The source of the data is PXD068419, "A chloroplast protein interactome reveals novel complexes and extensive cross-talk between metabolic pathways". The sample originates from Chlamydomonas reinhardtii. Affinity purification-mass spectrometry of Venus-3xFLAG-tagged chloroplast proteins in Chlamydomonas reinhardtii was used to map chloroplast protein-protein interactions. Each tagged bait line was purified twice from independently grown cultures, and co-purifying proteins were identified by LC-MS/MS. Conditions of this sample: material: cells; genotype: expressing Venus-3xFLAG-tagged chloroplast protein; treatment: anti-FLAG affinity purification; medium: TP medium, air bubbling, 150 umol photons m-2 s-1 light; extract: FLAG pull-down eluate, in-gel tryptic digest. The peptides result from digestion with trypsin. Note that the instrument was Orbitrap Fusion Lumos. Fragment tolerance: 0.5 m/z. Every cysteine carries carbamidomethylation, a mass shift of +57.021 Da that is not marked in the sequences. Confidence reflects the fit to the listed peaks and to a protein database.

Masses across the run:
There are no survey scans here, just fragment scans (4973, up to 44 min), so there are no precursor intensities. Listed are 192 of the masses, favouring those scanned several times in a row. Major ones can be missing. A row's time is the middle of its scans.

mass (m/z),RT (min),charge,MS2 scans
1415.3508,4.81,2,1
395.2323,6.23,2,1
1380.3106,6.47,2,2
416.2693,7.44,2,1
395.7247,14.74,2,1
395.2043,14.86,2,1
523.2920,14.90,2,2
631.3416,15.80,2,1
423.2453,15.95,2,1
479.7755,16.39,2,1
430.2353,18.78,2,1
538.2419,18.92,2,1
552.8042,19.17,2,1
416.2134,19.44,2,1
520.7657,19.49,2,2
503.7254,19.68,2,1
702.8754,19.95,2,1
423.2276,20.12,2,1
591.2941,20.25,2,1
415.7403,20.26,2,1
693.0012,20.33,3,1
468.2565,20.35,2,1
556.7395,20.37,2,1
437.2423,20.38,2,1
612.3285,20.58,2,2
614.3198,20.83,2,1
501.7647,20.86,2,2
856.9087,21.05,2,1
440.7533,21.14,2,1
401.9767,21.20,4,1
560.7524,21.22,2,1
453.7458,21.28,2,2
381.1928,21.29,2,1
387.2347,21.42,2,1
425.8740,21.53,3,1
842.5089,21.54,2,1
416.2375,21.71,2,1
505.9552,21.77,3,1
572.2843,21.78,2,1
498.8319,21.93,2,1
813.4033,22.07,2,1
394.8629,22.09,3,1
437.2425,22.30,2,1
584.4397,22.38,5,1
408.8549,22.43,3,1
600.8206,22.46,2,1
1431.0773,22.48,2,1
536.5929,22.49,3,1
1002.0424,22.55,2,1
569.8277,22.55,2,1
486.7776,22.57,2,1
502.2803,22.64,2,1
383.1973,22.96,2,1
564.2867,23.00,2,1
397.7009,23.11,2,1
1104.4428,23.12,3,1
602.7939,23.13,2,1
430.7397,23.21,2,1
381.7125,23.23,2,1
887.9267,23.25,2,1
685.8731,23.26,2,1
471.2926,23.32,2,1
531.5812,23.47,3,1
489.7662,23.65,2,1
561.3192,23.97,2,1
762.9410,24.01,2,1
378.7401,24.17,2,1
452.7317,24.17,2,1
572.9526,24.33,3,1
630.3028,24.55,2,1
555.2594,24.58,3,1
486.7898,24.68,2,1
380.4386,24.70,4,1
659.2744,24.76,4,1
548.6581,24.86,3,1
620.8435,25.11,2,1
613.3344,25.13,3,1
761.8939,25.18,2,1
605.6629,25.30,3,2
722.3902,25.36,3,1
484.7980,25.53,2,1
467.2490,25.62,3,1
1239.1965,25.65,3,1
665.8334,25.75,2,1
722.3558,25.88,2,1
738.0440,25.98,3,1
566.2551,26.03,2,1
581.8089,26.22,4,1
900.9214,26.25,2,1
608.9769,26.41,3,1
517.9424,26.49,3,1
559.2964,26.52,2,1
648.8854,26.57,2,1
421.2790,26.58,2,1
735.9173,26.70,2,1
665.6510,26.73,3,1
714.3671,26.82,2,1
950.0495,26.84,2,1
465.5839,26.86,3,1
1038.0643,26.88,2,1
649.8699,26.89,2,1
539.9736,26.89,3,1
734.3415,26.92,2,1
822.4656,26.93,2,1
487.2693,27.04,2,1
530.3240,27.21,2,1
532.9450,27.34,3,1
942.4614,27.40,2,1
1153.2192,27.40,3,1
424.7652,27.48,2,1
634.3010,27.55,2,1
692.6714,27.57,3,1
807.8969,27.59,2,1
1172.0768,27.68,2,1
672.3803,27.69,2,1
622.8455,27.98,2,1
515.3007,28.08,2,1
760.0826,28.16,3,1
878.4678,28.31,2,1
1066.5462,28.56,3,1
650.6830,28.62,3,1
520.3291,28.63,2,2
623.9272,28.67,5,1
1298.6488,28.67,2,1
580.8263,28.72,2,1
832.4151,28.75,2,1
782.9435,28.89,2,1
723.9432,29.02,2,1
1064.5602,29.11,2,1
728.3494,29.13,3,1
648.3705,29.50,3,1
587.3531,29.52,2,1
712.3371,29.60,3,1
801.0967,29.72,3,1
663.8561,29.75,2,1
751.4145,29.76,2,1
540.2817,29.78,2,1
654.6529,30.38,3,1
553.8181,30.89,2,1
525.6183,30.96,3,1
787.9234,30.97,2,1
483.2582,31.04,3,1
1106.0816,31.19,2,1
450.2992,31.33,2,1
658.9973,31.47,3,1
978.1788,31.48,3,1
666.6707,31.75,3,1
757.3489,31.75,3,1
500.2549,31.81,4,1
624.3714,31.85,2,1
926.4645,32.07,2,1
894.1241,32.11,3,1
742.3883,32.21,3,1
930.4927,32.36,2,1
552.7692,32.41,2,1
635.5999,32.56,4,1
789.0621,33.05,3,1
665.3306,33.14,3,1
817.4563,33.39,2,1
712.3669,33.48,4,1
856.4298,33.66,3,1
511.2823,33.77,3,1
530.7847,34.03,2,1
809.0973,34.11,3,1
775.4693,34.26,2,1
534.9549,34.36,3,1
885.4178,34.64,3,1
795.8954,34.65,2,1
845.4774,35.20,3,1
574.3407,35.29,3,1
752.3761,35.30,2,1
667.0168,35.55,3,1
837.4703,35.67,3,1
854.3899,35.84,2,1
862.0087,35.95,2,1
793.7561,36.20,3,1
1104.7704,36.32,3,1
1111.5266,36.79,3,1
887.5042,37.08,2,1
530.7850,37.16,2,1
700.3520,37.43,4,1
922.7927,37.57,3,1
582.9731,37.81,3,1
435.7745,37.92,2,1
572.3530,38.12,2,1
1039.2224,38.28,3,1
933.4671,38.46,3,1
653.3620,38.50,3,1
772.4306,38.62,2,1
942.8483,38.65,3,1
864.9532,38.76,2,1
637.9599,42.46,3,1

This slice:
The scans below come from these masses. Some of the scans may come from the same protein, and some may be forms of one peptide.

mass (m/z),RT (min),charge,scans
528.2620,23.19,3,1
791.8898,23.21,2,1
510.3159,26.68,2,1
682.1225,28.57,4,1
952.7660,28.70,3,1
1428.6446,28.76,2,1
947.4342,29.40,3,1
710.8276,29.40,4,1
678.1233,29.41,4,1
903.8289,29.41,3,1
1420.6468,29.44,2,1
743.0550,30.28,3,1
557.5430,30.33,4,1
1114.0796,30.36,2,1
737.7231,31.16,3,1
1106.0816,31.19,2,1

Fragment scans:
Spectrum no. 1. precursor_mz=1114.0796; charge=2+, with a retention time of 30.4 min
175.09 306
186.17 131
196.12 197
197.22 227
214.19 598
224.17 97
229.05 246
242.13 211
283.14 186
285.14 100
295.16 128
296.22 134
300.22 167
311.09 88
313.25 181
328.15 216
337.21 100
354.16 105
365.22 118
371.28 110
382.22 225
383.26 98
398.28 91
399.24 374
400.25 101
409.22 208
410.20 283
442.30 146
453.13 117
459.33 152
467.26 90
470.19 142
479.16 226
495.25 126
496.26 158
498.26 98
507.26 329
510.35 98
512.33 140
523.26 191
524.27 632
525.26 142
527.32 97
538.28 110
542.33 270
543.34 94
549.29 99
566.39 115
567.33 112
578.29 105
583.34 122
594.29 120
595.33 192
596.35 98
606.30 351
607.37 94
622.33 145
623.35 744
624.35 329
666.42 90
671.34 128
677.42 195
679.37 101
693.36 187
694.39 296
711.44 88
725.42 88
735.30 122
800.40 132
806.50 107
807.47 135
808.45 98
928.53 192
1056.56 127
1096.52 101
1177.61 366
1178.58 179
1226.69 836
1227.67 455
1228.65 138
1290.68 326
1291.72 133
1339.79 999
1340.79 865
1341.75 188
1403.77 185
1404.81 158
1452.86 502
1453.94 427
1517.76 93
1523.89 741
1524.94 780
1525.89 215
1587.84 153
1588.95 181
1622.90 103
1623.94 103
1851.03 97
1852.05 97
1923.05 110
Candidates, best first:
- QIANNVAIIIGQQEEM(+15.99)NAVR - secure
Peak identities: 623.35: b(6)-NH3+, 524.27: b(5)-NH3+, 214.19: a(2)+, 399.24: a(4)+, 1177.61: y(10)+, 606.30: y(5)+, 624.35: b(6)-NH3+ isotope, 1290.68: y(11)+, 175.09: y(1)+, 694.39: b(7)-NH3+, 410.20: b(4)-NH3+, 328.15: y(3)-NH3+, 242.13: b(2)+, 409.22: b(4)-H2O+, 523.26: b(5)-H2O+, 693.36: b(7)-H2O+, 1403.77: y(12)+, 1588.95: y(14)+ isotope, 313.25: b(3)+, 1178.58: y(10)+ isotope, 1404.81: y(12)+ isotope, 1587.84: y(14)+, 459.33: y(4)+, 442.30: y(4)-NH3+, 622.33: b(6)-H2O+, 525.26: b(5)-NH3+ isotope, 807.47: b(8)-NH3+, 296.22: b(3)-NH3+, 1291.72: y(11)+ isotope, 295.16: b(3)-H2O+, 735.30: y(6)+, 806.50: b(8)-H2O+, 285.14: a(3)+, 224.17: b(2)-H2O+, 607.37: y(5)+ isotope, 711.44: b(7)+

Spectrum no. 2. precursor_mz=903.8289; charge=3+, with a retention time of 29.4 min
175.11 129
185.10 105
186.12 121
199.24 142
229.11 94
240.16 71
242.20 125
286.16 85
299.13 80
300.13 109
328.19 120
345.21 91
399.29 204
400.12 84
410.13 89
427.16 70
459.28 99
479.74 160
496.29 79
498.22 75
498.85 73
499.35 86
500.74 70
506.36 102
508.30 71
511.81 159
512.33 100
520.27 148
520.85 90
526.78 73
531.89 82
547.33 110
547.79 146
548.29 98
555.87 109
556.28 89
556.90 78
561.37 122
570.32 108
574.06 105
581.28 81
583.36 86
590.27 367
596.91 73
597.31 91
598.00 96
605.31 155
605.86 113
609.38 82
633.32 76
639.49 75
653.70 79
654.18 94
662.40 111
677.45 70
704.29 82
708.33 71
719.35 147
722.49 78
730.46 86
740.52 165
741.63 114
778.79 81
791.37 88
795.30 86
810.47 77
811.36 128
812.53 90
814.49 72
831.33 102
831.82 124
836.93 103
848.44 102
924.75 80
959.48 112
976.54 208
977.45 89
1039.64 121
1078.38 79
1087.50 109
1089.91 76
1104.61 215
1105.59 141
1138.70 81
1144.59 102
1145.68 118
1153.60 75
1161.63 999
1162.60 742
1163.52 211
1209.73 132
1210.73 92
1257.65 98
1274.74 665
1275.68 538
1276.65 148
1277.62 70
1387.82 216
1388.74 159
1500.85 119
Candidates, best first:
- IKEKQIANNVAIIIGQQEEMNAVR - secure
Peak identities: 1161.63: y(10)+, 1162.60: y(10)+ isotope, 1274.74: y(11)+, 1275.68: y(11)+ isotope, 590.27: y(5)+, 1387.82: y(12)+, 1104.61: y(9)+, 976.54: y(8)+, 740.52: b(6)+, 1388.74: y(12)+ isotope, 605.31: b(11)++, 520.27: b(9)++, 719.35: y(6)+, 1105.59: y(9)+ isotope, 1209.73: b(11)+, 175.11: y(1)+, 811.36: b(7)+, 242.20: b(2)+, 1039.64: b(9)+, 186.12: b(3)++, 328.19: y(3)-NH3+, 1500.85: y(13)+, 959.48: y(8)-NH3+, 1087.50: y(9)-NH3+, 848.44: y(7)+, 1144.59: y(10)-NH3+, 459.28: y(4)+, 1257.65: y(11)-NH3+, 1210.73: b(11)+ isotope, 345.21: y(3)+, 977.45: y(8)+ isotope, 499.35: b(4)+, 609.38: b(5)-H2O+, 581.28: y(10)++, 1138.70: b(10)+, 722.49: b(6)-H2O+

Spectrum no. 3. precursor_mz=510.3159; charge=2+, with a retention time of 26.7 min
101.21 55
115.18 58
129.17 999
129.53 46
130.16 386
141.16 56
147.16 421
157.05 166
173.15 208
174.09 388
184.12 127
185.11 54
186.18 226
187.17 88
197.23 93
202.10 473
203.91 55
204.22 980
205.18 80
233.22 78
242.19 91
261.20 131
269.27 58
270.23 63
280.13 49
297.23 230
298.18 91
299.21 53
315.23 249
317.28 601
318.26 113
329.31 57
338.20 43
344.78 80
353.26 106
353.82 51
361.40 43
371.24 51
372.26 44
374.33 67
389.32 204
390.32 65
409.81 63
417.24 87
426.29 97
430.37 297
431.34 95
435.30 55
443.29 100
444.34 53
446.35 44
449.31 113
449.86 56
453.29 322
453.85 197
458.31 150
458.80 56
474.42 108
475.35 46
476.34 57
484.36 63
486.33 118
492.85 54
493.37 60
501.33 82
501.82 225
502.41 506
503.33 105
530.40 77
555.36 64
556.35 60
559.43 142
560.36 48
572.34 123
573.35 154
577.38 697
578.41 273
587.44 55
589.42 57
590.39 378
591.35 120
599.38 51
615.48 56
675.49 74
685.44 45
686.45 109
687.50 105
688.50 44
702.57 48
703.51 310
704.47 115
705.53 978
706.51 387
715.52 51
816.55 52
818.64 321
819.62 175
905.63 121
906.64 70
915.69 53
Candidates, best first:
- NSIKFILGK - secure
Peak identities: 129.17: y(1)-H2O+, 204.22: y(2)+, 705.53: y(6)+, 577.38: y(5)+, 317.28: y(3)+, 202.10: b(2)+, 147.16: y(1)+, 174.09: a(2)+, 706.51: y(6)+ isotope, 590.39: b(5)+, 453.29: y(8)++, 818.64: y(7)+, 703.51: b(6)+, 430.37: y(4)+, 578.41: y(5)+ isotope, 315.23: b(3)+, 297.23: b(3)-H2O+, 186.18: y(2)-H2O+, 819.62: y(7)+ isotope, 573.35: b(5)-NH3+, 559.43: y(5)-H2O+, 184.12: b(2)-H2O+, 572.34: b(5)-H2O+, 905.63: y(8)+, 591.35: b(5)+ isotope, 704.47: b(6)+ isotope, 686.45: b(6)-NH3+, 353.26: y(6)++, 443.29: b(4)+, 426.29: b(4)-NH3+, 431.34: y(4)+ isotope, 501.33: parent-H2O++, 675.49: a(6)+, 906.64: y(8)+ isotope, 409.81: y(7)++, 816.55: b(7)+, 685.44: b(6)-H2O+

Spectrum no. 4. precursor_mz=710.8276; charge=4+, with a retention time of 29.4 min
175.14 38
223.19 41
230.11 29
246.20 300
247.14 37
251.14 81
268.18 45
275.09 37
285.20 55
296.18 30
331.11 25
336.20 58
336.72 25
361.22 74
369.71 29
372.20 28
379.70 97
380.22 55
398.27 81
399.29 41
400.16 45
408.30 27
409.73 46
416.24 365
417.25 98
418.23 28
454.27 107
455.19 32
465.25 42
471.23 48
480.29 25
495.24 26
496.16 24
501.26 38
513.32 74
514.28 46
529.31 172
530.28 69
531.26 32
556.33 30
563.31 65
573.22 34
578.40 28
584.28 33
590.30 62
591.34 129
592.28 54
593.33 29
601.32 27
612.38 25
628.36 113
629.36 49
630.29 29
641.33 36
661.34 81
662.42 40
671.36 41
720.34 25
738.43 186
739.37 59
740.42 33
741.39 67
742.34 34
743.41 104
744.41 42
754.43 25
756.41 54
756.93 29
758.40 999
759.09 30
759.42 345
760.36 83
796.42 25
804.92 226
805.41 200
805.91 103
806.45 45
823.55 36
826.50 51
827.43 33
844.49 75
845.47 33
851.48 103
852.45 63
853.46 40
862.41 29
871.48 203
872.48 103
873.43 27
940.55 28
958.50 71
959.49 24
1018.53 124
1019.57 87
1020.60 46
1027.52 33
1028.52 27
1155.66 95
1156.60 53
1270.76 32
Candidates, best first:
- MFHIVDTNCNPGLADHFIPANDDAR - secure
Peak identities: 758.40: y(7)+, 416.24: b(3)+, 246.20: y(2)+, 804.92: y(15)++, 871.48: y(8)+, 738.43: y(20)+++, 529.31: b(4)+, 1018.53: y(9)+, 628.36: b(5)+, 743.41: b(6)+, 872.48: y(8)+ isotope, 417.25: b(3)+ isotope, 379.70: y(7)++, 1155.66: y(10)+, 1019.57: y(9)+ isotope, 661.34: y(6)+, 251.14: a(2)+, 398.27: b(3)-H2O+, 844.49: b(7)+, 361.22: y(3)+, 958.50: b(8)+, 530.28: b(4)+ isotope, 590.30: y(5)+, 756.41: y(14)++, 629.36: b(5)+ isotope, 744.41: b(6)+ isotope, 671.36: y(12)++, 662.42: y(6)+ isotope, 175.14: y(1)+, 845.47: b(7)+ isotope, 959.49: b(8)+ isotope

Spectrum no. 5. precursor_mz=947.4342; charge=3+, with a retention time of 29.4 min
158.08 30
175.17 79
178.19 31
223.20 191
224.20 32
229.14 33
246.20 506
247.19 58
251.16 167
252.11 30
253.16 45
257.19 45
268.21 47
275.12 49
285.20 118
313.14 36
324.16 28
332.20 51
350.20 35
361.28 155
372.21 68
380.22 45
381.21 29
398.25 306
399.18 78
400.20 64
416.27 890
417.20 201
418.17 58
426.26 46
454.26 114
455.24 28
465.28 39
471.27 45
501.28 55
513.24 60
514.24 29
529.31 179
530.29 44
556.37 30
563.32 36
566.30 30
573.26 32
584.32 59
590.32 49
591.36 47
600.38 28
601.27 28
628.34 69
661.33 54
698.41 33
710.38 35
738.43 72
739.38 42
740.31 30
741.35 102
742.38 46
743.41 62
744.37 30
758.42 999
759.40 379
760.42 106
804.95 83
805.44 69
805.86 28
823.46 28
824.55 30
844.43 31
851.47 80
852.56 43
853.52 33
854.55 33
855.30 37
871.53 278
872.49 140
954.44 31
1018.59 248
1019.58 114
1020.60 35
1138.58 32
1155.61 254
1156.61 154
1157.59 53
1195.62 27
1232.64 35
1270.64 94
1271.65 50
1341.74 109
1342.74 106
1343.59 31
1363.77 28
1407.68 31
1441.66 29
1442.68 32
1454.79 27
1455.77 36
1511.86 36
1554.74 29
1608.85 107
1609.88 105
Same neutral mass as scan 4, in a different charge state and at about the same time. Shared peaks include that scan's y(3)+, y(5)+, y(6)+, y(7)+, y(8)+, y(9)+, y(10)+ and y(15)++.
Candidates, best first:
- MFHIVDTNCNPGLADHFIPANDDAR - secure
Peak identities: 758.42: y(7)+, 416.27: b(3)+, 246.20: y(2)+, 759.40: y(7)+ isotope, 398.25: b(3)-H2O+, 871.53: y(8)+, 1155.61: y(10)+, 1018.59: y(9)+, 417.20: b(3)+ isotope, 529.31: b(4)+, 251.16: a(2)+, 361.28: y(3)+, 872.49: y(8)+ isotope, 1019.58: y(9)+ isotope, 1341.74: y(12)+, 1608.85: y(15)+, 1342.74: y(12)+ isotope, 1609.88: y(15)+ isotope, 741.35: y(7)-NH3+ or b(13)-H2O++, 1270.64: y(11)+, 804.95: y(15)++, 175.17: y(1)+, 399.18: b(3)-H2O+ isotope, 372.21: b(6)++, 743.41: b(6)+, 661.33: y(6)+, 1271.65: y(11)+ isotope, 590.32: y(5)+, 530.29: b(4)+ isotope, 1511.86: y(14)+, 1232.64: b(10)+, 573.26: y(5)-NH3+, 1138.58: y(10)-NH3+, 844.43: b(7)+, 744.37: b(6)+ isotope, 1454.79: y(13)+

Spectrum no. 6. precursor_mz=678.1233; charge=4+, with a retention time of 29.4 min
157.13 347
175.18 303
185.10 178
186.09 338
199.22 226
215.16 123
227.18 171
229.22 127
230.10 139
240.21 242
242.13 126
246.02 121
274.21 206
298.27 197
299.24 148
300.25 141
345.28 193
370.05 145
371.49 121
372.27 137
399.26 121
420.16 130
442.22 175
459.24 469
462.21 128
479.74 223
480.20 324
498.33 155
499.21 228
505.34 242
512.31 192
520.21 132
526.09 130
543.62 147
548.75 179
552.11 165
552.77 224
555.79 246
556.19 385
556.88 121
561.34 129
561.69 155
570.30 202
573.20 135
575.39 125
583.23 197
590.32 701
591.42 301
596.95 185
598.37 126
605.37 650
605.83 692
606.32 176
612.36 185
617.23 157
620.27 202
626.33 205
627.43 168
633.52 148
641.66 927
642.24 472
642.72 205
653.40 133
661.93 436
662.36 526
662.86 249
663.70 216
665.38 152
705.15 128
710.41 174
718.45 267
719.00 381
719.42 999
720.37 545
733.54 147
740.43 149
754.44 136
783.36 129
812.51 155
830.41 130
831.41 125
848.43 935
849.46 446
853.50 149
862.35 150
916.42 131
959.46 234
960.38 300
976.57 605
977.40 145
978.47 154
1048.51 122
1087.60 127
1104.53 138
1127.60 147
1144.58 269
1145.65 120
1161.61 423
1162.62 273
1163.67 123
Same neutral mass as scan 2, in a different charge state and at about the same time. Shared peaks include scan 2's y(3)+, y(4)+, y(5)+, y(6)+, y(7)+, y(8)+, y(9)+ and y(10)+.
Candidates, best first:
- IKEKQIANNVAIIIGQQEEMNAVR - secure
Peak identities: 719.42: y(6)+, 848.43: y(7)+, 590.32: y(5)+, 605.37: b(11)++, 976.57: y(8)+, 720.37: y(6)+ isotope, 662.36: b(12)++, 459.24: y(4)+, 849.46: y(7)+ isotope, 1161.61: y(10)+, 157.13: y(1)-H2O+, 186.09: b(3)++, 175.18: y(1)+, 591.42: y(5)+ isotope, 1162.62: y(10)+ isotope, 1144.58: y(10)-NH3+, 718.45: b(13)++, 959.46: y(8)-NH3+, 274.21: y(2)+, 345.28: y(3)+, 740.43: b(6)+, 977.40: y(8)+ isotope, 1104.53: y(9)+, 830.41: y(7)-H2O+, 242.13: b(2)+, 1145.65: y(10)-NH3+ isotope

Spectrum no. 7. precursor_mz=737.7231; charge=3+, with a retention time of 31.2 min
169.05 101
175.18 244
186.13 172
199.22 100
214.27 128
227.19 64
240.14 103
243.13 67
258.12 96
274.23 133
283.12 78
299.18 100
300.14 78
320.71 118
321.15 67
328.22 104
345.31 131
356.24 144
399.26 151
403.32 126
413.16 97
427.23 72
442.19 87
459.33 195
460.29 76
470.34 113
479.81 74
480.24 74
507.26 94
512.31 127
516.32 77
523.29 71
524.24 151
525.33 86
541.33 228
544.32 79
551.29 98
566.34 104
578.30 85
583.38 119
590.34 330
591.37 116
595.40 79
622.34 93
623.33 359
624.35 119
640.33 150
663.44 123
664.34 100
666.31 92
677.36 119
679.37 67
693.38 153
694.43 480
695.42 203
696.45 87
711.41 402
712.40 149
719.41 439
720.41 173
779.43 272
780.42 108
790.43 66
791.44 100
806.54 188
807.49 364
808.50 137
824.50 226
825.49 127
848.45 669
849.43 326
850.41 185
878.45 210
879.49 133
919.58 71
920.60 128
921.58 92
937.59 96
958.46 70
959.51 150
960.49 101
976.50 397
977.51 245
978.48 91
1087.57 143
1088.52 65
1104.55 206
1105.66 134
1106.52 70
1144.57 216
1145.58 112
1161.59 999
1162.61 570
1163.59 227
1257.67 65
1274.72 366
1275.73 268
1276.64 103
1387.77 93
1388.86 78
Compared with scan 1, this peptide measures about 16.00 Da lighter. Recurring here: that scan's b(7)+, y(1)+ and y(4)+. Moved by the same mass: scan 1's y(5)+ to 590.34, y(6)+ to 719.41, y(10)+ to 1161.59, y(11)+ to 1274.72, y(12)+ to 1387.77.
Candidates, best first:
- QIANNVAIIIGQQEEMNAVR - secure
Peak identities: 1161.59: y(10)+, 848.45: y(7)+, 1162.61: y(10)+ isotope, 694.43: y(12)++, 719.41: y(6)+, 711.41: b(7)+, 976.50: y(8)+, 1274.72: y(11)+, 807.49: b(8)-NH3+, 623.33: b(6)-NH3+, 590.34: y(5)+, 849.43: y(7)+ isotope, 1275.73: y(11)+ isotope, 977.51: y(8)+ isotope, 175.18: y(1)+, 541.33: b(5)+, 824.50: b(8)+, 1144.57: y(10)-NH3+, 1104.55: y(9)+, 459.33: y(4)+, 806.54: b(8)-H2O+, 720.41: y(6)+ isotope, 693.38: b(7)-H2O+, 399.26: a(4)+, 640.33: b(6)+, 959.51: y(8)-NH3+, 712.40: b(7)+ isotope, 1087.57: y(9)-NH3+, 808.50: b(8)-NH3+ isotope, 1105.66: y(9)+ isotope, 274.23: y(2)+, 345.31: y(3)+, 920.60: b(9)-NH3+, 214.27: a(2)+ or b(4)++, 825.49: b(8)+ isotope, 624.35: b(6)-NH3+ isotope, 591.37: y(5)+ isotope, 1145.58: y(10)-NH3+ isotope, 328.22: y(3)-NH3+, 960.49: y(8)-NH3+ isotope, 937.59: b(9)+, 1387.77: y(12)+, 622.34: b(6)-H2O+, 921.58: b(9)-NH3+ isotope, 1388.86: y(12)+ isotope, 460.29: y(4)+ isotope, 427.23: b(4)+, 523.29: b(5)-H2O+, 919.58: b(9)-H2O+, 958.46: y(8)-H2O+, 1257.67: y(11)-NH3+, 1088.52: y(9)-NH3+ isotope

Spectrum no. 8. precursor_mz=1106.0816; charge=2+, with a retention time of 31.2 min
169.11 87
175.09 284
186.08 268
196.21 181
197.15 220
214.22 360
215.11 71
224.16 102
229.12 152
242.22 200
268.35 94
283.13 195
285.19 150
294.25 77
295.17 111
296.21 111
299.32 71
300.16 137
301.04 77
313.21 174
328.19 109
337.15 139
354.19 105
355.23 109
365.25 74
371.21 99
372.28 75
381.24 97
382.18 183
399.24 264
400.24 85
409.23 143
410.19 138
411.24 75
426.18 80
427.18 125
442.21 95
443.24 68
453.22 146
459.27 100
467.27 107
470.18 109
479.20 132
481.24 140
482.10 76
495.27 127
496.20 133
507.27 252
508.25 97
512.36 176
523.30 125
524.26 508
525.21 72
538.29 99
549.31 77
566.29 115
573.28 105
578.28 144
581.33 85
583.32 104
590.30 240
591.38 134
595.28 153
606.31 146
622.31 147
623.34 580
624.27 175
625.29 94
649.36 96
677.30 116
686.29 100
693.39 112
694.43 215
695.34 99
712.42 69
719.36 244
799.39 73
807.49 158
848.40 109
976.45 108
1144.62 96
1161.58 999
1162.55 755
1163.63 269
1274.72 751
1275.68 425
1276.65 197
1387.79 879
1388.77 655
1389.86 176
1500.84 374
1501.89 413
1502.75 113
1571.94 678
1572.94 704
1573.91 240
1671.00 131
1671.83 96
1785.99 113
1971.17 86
Same neutral mass as scan 7, in a different charge state and at about the same time. The peaks in common include that scan's y(4)+, y(5)+, y(6)+, y(7)+, y(8)+, y(10)+, y(11)+ and y(12)+.
Candidates, best first:
- QIANNVAIIIGQQEEMNAVR - secure
Peak identities: 1161.58: y(10)+, 1387.79: y(12)+, 1162.55: y(10)+ isotope, 1274.72: y(11)+, 1572.94: y(14)+ isotope, 1571.94: y(14)+, 1388.77: y(12)+ isotope, 623.34: b(6)-NH3+, 524.26: b(5)-NH3+, 1275.68: y(11)+ isotope, 1501.89: y(13)+ isotope, 1500.84: y(13)+, 214.22: a(2)+, 175.09: y(1)+, 399.24: a(4)+, 719.36: y(6)+, 590.30: y(5)+, 694.43: b(7)-NH3+, 242.22: b(2)+, 624.27: b(6)-NH3+ isotope, 313.21: b(3)+, 807.49: b(8)-NH3+, 285.19: a(3)+, 622.31: b(6)-H2O+, 409.23: b(4)-H2O+, 1671.00: y(15)+, 427.18: b(4)+, 523.30: b(5)-H2O+, 693.39: b(7)-H2O+, 296.21: b(3)-NH3+, 295.17: b(3)-H2O+, 848.40: y(7)+, 328.19: y(3)-NH3+, 976.45: y(8)+, 224.16: b(2)-H2O+, 459.27: y(4)+, 695.34: b(7)-NH3+ isotope, 1671.83: y(15)+ isotope, 442.21: y(4)-NH3+, 581.33: y(10)++, 525.21: b(5)-NH3+ isotope

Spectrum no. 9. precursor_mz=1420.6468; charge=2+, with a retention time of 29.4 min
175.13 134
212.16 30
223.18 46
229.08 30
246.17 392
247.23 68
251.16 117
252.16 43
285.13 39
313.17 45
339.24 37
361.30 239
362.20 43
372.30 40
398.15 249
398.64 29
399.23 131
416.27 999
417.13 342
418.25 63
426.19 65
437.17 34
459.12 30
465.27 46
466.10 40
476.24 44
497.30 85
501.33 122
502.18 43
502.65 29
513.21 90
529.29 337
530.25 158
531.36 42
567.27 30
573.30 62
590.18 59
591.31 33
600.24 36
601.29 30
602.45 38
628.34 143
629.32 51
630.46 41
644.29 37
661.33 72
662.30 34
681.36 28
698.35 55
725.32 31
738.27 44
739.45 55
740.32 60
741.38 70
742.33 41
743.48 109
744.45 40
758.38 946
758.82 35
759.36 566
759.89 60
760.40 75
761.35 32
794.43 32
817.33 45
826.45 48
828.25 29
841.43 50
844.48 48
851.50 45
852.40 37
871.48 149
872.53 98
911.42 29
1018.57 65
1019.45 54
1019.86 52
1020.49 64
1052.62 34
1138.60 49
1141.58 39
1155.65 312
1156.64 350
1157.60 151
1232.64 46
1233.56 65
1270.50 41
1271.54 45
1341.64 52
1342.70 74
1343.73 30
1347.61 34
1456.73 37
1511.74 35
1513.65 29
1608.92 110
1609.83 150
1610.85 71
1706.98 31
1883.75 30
The same neutral mass as scan 5, in a different charge state and at about the same time. The peaks in common include scan 5's y(7)+, y(8)+, y(9)+, y(10)+, y(11)+, y(12)+, y(14)+ and y(15)+.
Candidates, best first:
- MFHIVDTNCNPGLADHFIPANDDAR - secure
Peak identities: 416.27: b(3)+, 758.38: y(7)+, 246.17: y(2)+, 1156.64: y(21)++, 417.13: b(3)+ isotope, 529.29: b(4)+, 1155.65: y(10)+, 398.15: b(3)-H2O+, 361.30: y(3)+, 530.25: b(4)+ isotope, 871.48: y(8)+, 628.34: b(5)+, 175.13: y(1)+, 501.33: a(4)+, 251.16: a(2)+, 1608.92: y(15)+, 743.48: b(6)+, 872.53: y(8)+ isotope, 661.33: y(6)+, 741.38: y(7)-NH3+, 1018.57: y(9)+, 573.30: y(5)-NH3+, 740.32: y(7)-H2O+, 590.18: y(5)+, 1341.64: y(12)+, 629.32: b(5)+ isotope, 1138.60: y(10)-NH3+, 844.48: b(7)+, 826.45: b(7)-H2O+, 1232.64: b(10)+, 476.24: y(4)+, 362.20: y(3)+ isotope, 1270.50: y(11)+, 742.33: y(7)-NH3+ isotope, 744.45: b(6)+ isotope, 644.29: y(6)-NH3+, 1511.74: y(14)+, 662.30: y(6)+ isotope, 725.32: b(6)-H2O+

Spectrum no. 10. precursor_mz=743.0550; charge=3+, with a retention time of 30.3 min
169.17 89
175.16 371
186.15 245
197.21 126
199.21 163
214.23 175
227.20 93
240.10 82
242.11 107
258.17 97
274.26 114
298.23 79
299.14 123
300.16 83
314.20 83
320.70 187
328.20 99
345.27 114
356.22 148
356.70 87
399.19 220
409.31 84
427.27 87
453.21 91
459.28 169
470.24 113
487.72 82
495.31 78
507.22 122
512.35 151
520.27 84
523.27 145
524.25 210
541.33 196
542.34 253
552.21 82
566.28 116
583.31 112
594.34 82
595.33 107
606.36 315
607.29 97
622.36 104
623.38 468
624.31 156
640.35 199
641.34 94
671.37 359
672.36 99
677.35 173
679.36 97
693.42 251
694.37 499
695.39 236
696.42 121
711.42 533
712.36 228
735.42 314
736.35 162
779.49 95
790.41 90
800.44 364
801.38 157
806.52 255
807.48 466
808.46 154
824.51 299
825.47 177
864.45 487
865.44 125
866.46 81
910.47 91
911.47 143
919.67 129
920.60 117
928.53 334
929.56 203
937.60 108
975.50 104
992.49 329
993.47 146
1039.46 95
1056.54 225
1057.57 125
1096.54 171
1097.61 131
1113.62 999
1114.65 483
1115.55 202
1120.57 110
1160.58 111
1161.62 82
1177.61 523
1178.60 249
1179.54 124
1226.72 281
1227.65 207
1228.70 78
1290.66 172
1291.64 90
The same neutral mass as scan 1, at another charge and at about the same time. The peaks in common include that scan's b(2)+, b(7)+, y(1)+, y(4)+, y(5)+, y(6)+, y(10)+ and y(11)+.
Candidates, best first:
- QIANNVAIIIGQQEEM(+15.99)NAVR - secure
Peak identities: 711.42: b(7)+, 1177.61: y(10)+, 694.37: b(7)-NH3+, 864.45: y(7)+, 623.38: b(6)-NH3+, 807.48: b(8)-NH3+, 175.16: y(1)+, 992.49: y(8)+, 606.36: y(5)+, 735.42: y(6)+, 824.51: b(8)+, 806.52: b(8)-H2O+, 693.42: b(7)-H2O+ or y(12)-H2O++, 1178.60: y(10)+ isotope, 695.39: b(7)-NH3+ isotope, 712.36: b(7)+ isotope, 524.25: b(5)-NH3+, 640.35: b(6)+, 541.33: b(5)+, 825.47: b(8)+ isotope, 214.23: a(2)+, 1290.66: y(11)+, 459.28: y(4)+, 736.35: y(6)+ isotope, 624.31: b(6)-NH3+ isotope, 808.46: b(8)-NH3+ isotope, 523.27: b(5)-H2O+, 865.44: y(7)+ isotope, 274.26: y(2)+, 345.27: y(3)+, 1120.57: y(9)+, 937.60: b(9)+, 242.11: b(2)+, 975.50: y(8)-NH3+, 622.36: b(6)-H2O+, 328.20: y(3)-NH3+, 607.29: y(5)+ isotope, 641.34: b(6)+ isotope, 1291.64: y(11)+ isotope, 427.27: b(4)+, 409.31: b(4)-H2O+

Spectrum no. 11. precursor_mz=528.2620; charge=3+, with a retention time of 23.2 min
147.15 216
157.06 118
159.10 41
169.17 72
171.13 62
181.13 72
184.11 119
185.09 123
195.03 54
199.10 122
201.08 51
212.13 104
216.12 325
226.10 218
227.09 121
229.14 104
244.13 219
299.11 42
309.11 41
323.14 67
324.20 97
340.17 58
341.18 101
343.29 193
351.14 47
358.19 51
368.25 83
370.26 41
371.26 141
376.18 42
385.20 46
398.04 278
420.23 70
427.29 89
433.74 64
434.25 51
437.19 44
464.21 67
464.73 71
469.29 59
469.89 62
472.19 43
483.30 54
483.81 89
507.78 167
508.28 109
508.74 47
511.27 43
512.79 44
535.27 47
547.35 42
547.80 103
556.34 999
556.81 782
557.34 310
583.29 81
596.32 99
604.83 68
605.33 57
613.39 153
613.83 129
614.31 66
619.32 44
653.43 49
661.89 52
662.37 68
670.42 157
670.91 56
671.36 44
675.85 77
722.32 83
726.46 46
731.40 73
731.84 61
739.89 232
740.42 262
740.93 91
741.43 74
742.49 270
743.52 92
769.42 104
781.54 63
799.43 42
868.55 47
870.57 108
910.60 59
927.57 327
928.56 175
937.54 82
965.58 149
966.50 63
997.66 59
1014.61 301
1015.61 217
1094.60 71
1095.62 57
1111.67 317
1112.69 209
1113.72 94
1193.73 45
Candidates, best first:
- NENNPSGQGRWPVK - secure
Peak identities: 556.34: y(10)++, 927.57: y(8)+, 216.12: a(2)+, 1111.67: y(10)+, 1014.61: y(9)+, 742.49: y(6)+, 244.13: b(2)+, 226.10: b(2)-H2O+, 1015.61: y(9)+ isotope, 147.15: y(1)+, 1112.69: y(10)+ isotope, 343.29: y(3)+, 928.56: y(8)+ isotope, 507.78: y(9)++, 670.42: y(12)++, 613.39: y(11)++, 870.57: y(7)+, 341.18: b(3)-NH3+, 743.52: y(6)+ isotope, 1094.60: y(10)-NH3+, 464.21: y(8)++, 340.17: b(3)-H2O+, 1095.62: y(10)-NH3+ isotope, 358.19: b(3)+, 472.19: b(4)+, 159.10: W immonium

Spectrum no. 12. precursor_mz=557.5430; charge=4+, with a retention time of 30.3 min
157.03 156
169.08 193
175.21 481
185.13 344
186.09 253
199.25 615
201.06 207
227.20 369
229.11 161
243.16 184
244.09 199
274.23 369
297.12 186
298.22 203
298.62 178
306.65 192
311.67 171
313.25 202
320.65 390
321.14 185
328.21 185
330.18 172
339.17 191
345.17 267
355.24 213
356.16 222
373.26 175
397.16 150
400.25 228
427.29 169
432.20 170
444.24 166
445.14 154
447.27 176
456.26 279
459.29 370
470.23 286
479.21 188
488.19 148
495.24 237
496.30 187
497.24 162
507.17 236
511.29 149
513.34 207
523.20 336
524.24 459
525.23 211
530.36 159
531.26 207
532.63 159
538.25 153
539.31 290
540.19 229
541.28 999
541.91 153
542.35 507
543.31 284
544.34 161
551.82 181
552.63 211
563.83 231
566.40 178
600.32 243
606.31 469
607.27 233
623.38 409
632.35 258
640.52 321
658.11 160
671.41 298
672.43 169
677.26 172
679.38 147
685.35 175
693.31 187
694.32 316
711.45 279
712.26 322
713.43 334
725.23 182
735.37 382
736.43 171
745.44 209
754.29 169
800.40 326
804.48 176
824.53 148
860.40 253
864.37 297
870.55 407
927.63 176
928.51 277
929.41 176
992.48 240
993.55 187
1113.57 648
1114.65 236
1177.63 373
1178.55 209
Same neutral mass as scan 10, in a different charge state and at about the same time. Recurring here: that scan's y(2)+, y(3)+, y(4)+, y(5)+, y(6)+, y(7)+, y(8)+ and y(10)+.
Candidates, best first:
- QIANNVAIIIGQQEEM(+15.99)NAVR - secure
Peak identities: 541.28: b(5)+, 175.21: y(1)+, 606.31: y(5)+, 524.24: b(5)-NH3+, 623.38: b(6)-NH3+, 735.37: y(6)+, 1177.63: y(10)+, 459.29: y(4)+, 274.23: y(2)+, 864.37: y(7)+, 711.45: b(7)+, 345.17: y(3)+, 992.48: y(8)+, 607.27: y(5)+ isotope, 525.23: b(5)-NH3+ isotope, 1178.55: y(10)+ isotope, 513.34: a(5)+, 313.25: b(3)+, 328.21: y(3)-NH3+, 736.43: y(6)+ isotope, 427.29: b(4)+, 824.53: b(8)+

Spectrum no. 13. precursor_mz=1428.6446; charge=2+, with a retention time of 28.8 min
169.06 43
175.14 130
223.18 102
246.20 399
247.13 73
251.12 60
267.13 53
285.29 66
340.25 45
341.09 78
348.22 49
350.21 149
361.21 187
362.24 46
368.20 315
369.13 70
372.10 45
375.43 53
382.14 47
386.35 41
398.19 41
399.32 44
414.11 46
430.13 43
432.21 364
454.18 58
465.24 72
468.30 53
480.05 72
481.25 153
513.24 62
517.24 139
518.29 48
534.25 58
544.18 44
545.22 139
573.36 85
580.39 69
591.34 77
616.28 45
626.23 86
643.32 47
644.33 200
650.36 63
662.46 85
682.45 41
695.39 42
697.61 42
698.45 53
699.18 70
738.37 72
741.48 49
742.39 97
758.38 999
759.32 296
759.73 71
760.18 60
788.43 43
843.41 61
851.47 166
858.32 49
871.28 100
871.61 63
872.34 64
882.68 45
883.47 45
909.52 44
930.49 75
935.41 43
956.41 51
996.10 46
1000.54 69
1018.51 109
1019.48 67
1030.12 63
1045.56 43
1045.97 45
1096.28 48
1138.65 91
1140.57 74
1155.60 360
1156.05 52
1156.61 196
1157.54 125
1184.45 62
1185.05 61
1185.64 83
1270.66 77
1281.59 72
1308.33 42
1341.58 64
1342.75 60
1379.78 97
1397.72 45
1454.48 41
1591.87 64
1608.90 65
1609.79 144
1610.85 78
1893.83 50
Against scan 4, this peptide measures about 15.99 Da heavier. The peaks in common include scan 4's y(1)+, y(2)+, y(3)+, y(7)+, y(8)+, y(9)+ and y(10)+. Shifted by that mass: that scan's b(3)+ to 432.21, b(4)+ to 545.22, b(5)+ to 644.33, b(6)+ to 759.32.
Candidates, best first:
- M(+15.99)FHIVDTNCNPGLADHFIPANDDAR - secure
Peak identities: 758.38: y(7)+, 246.20: y(2)+, 432.21: b(3)+, 1155.60: y(10)+, 759.32: b(6)+, 644.33: b(5)+, 361.21: y(3)+, 851.47: b(15)++, 545.22: b(4)+, 517.24: a(4)+, 175.14: y(1)+, 1018.51: y(9)+, 871.28: y(8)+, 1138.65: y(10)-NH3+, 626.23: b(5)-H2O+, 573.36: y(5)-NH3+, 662.46: y(12)-H2O++, 1270.66: y(11)+, 1281.59: y(23)++, 1000.54: y(9)-H2O+, 1019.48: y(9)+ isotope, 1608.90: y(15)+, 267.13: a(2)+, 956.41: b(8)-H2O+, 643.32: y(6)-H2O+, 362.24: y(3)+ isotope, 414.11: b(3)-H2O+, 616.28: a(5)+

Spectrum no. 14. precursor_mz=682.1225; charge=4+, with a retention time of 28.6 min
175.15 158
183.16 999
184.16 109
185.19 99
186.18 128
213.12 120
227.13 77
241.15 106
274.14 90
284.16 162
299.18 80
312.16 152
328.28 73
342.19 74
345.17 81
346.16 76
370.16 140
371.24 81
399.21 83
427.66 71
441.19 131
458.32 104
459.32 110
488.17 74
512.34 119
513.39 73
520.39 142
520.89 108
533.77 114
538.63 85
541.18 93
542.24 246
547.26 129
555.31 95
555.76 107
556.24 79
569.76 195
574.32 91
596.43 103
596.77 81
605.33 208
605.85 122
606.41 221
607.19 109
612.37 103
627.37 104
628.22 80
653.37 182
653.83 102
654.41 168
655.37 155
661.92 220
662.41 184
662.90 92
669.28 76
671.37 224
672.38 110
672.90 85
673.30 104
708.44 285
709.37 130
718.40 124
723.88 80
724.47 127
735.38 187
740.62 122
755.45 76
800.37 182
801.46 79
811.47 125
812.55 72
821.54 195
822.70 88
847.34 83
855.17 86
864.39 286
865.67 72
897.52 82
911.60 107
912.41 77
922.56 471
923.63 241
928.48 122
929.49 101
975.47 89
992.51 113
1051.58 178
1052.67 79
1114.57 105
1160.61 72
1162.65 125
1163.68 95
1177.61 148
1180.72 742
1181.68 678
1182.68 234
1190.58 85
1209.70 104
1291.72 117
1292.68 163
Against scan 2, the neutral mass is about 16.00 Da heavier. Recurring here: that scan's b(3)++, b(6)+, b(7)+, b(9)++, b(11)+, y(1)+, y(3)+ and y(4)+. Shifted by that mass: scan 2's y(5)+ to 606.41, y(6)+ to 735.38, y(7)+ to 864.39, y(8)+ to 992.51, y(10)+ to 1177.61.
Candidates, best first:
- IKEKQIANNVAIIIGQQEEM(+15.99)NAVR - secure
Peak identities: 922.56: b(17)-H2O++, 864.39: y(7)+, 606.41: y(5)+, 661.92: b(12)++, 735.38: y(6)+, 175.15: y(1)+, 1177.61: y(10)+, 520.39: b(9)++, 186.18: b(3)++, 811.47: b(7)+, 718.40: b(13)++ or y(6)-NH3+, 740.62: b(6)+, 992.51: y(8)+, 459.32: y(4)+, 627.37: b(5)+, 1209.70: b(11)+, 274.14: y(2)+, 975.47: y(8)-NH3+, 847.34: y(7)-NH3+, 345.17: y(3)+, 328.28: y(3)-NH3+, 812.55: b(7)+ isotope, 1160.61: y(10)-NH3+

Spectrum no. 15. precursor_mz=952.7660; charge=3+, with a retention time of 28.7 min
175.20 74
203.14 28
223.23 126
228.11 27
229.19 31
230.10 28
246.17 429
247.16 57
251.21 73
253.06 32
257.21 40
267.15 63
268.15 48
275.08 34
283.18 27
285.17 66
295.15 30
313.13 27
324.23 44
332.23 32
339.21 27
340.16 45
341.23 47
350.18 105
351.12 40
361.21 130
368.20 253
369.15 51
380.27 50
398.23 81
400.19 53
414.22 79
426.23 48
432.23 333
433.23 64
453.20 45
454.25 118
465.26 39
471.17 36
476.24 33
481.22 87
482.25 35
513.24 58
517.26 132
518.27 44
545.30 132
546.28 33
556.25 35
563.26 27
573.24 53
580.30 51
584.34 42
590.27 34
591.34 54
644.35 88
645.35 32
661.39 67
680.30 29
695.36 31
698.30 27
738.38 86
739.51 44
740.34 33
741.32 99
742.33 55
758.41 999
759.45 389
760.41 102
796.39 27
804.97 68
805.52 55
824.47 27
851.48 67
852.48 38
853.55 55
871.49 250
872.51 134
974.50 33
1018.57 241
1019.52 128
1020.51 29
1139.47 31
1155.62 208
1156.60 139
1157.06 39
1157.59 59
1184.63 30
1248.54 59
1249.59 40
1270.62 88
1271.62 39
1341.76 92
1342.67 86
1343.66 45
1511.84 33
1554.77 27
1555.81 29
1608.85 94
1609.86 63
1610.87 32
Same neutral mass as scan 13, at another charge and at about the same time. The peaks in common include scan 13's y(2)+, y(3)+, y(7)+, y(8)+, y(9)+, y(10)+, y(11)+ and y(15)+.
Candidates, best first:
- M(+15.99)FHIVDTNCNPGLADHFIPANDDAR - secure
Peak identities: 758.41: y(7)+, 246.17: y(2)+, 432.23: b(3)+, 871.49: y(8)+, 1018.57: y(9)+, 1155.62: y(10)+, 872.51: y(8)+ isotope, 517.26: a(4)+, 545.30: b(4)+, 361.21: y(3)+, 1019.52: y(9)+ isotope, 741.32: b(6)-H2O+ or y(7)-NH3+, 1608.85: y(15)+, 1341.76: y(12)+ or b(24)++, 644.35: b(5)+, 1270.62: y(11)+, 738.38: y(20)+++, 414.22: b(3)-H2O+, 175.20: y(1)+, 804.97: y(15)++, 851.48: b(15)++, 661.39: y(6)+, 433.23: b(3)+ isotope, 1609.86: y(15)+ isotope, 267.15: a(2)+, 1248.54: b(10)+, 573.24: y(5)-NH3+, 1249.59: b(10)+ isotope, 1271.62: y(11)+ isotope, 590.27: y(5)+, 974.50: b(8)+, 1511.84: y(14)+, 546.28: b(4)+ isotope, 476.24: y(4)+, 645.35: b(5)+ isotope, 229.19: y(2)-NH3+, 295.15: b(2)+

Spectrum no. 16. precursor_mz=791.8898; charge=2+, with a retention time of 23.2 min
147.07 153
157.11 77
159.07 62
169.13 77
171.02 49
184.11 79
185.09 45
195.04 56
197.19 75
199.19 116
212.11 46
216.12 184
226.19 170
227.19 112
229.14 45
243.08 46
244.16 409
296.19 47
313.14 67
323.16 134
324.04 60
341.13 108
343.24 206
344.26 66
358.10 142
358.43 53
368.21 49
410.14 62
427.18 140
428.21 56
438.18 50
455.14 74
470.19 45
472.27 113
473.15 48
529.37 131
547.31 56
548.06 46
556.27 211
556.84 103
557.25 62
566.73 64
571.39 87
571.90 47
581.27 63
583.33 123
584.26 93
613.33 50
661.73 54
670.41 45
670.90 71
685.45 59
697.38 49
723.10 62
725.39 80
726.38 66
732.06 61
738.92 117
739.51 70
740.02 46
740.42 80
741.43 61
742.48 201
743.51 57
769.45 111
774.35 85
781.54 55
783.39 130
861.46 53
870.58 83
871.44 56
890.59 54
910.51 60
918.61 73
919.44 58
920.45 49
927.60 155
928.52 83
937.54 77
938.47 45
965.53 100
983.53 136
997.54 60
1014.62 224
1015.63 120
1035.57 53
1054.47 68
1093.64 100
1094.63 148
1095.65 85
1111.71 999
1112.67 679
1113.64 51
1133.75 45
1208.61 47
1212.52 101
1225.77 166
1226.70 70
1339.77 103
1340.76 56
The same neutral mass as scan 11, at another charge and at about the same time. Recurring here: that scan's y(3)+, y(6)+, y(7)+, y(8)+, y(9)+, y(10)+, y(10)++ and y(12)++.
Candidates, best first:
- NENNPSGQGRWPVK - secure
Peak identities: 1111.71: y(10)+, 1112.67: y(10)+ isotope, 244.16: b(2)+, 1014.62: y(9)+, 556.27: y(10)++, 343.24: y(3)+, 742.48: y(6)+, 216.12: a(2)+, 226.19: b(2)-H2O+, 1225.77: y(11)+, 927.60: y(8)+, 147.07: y(1)+, 1094.63: y(10)-NH3+, 358.10: b(3)+, 529.37: y(4)+, 1015.63: y(9)+ isotope, 472.27: b(4)+, 341.13: b(3)-NH3+, 1339.77: y(12)+, 1093.64: y(10)-H2O+, 1095.65: y(10)-NH3+ isotope, 870.58: y(7)+, 928.52: y(8)+ isotope, 455.14: b(4)-NH3+, 1226.70: y(11)+ isotope, 1054.47: b(10)+, 159.07: W immonium, 997.54: y(9)-NH3+, 910.51: y(8)-NH3+, 685.45: y(5)+, 743.51: y(6)+ isotope, 871.44: y(7)+ isotope, 1340.76: y(12)+ isotope, 473.15: b(4)+ isotope, 1208.61: y(11)-NH3+, 670.41: y(12)++, 229.14: y(2)-NH3+

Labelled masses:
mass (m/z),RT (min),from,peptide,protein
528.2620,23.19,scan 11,NENNPSGQGRWPVK,Uncharacterized protein (A8HS59)
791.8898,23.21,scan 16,NENNPSGQGRWPVK,Uncharacterized protein (A8HS59)
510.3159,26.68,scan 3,NSIKFILGK,rps2
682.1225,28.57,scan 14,IKEKQIANNVAIIIGQQEEM(+15.99)NAVR,rps2
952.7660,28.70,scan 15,M(+15.99)FHIVDTNCNPGLADHFIPANDDAR,rps2
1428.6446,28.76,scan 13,M(+15.99)FHIVDTNCNPGLADHFIPANDDAR,rps2
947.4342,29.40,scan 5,MFHIVDTNCNPGLADHFIPANDDAR,rps2
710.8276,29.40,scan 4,MFHIVDTNCNPGLADHFIPANDDAR,rps2
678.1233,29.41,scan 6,IKEKQIANNVAIIIGQQEEMNAVR,rps2
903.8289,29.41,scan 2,IKEKQIANNVAIIIGQQEEMNAVR,rps2
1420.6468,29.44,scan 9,MFHIVDTNCNPGLADHFIPANDDAR,rps2
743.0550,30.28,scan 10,QIANNVAIIIGQQEEM(+15.99)NAVR,rps2
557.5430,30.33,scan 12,QIANNVAIIIGQQEEM(+15.99)NAVR,rps2
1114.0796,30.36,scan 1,QIANNVAIIIGQQEEM(+15.99)NAVR,rps2
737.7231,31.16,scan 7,QIANNVAIIIGQQEEMNAVR,rps2
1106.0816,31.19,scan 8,QIANNVAIIIGQQEEMNAVR,rps2

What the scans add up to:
- Scans 1, 2, 3, 4, 5, 6, 7, 8, 9, 10, 12, 13, 14 and 15: 4 peptides of Small ribosomal subunit protein uS2c (rps2, A0A218N8X3). These scans cover residues 823-846 and 855-888 of its 910 residues.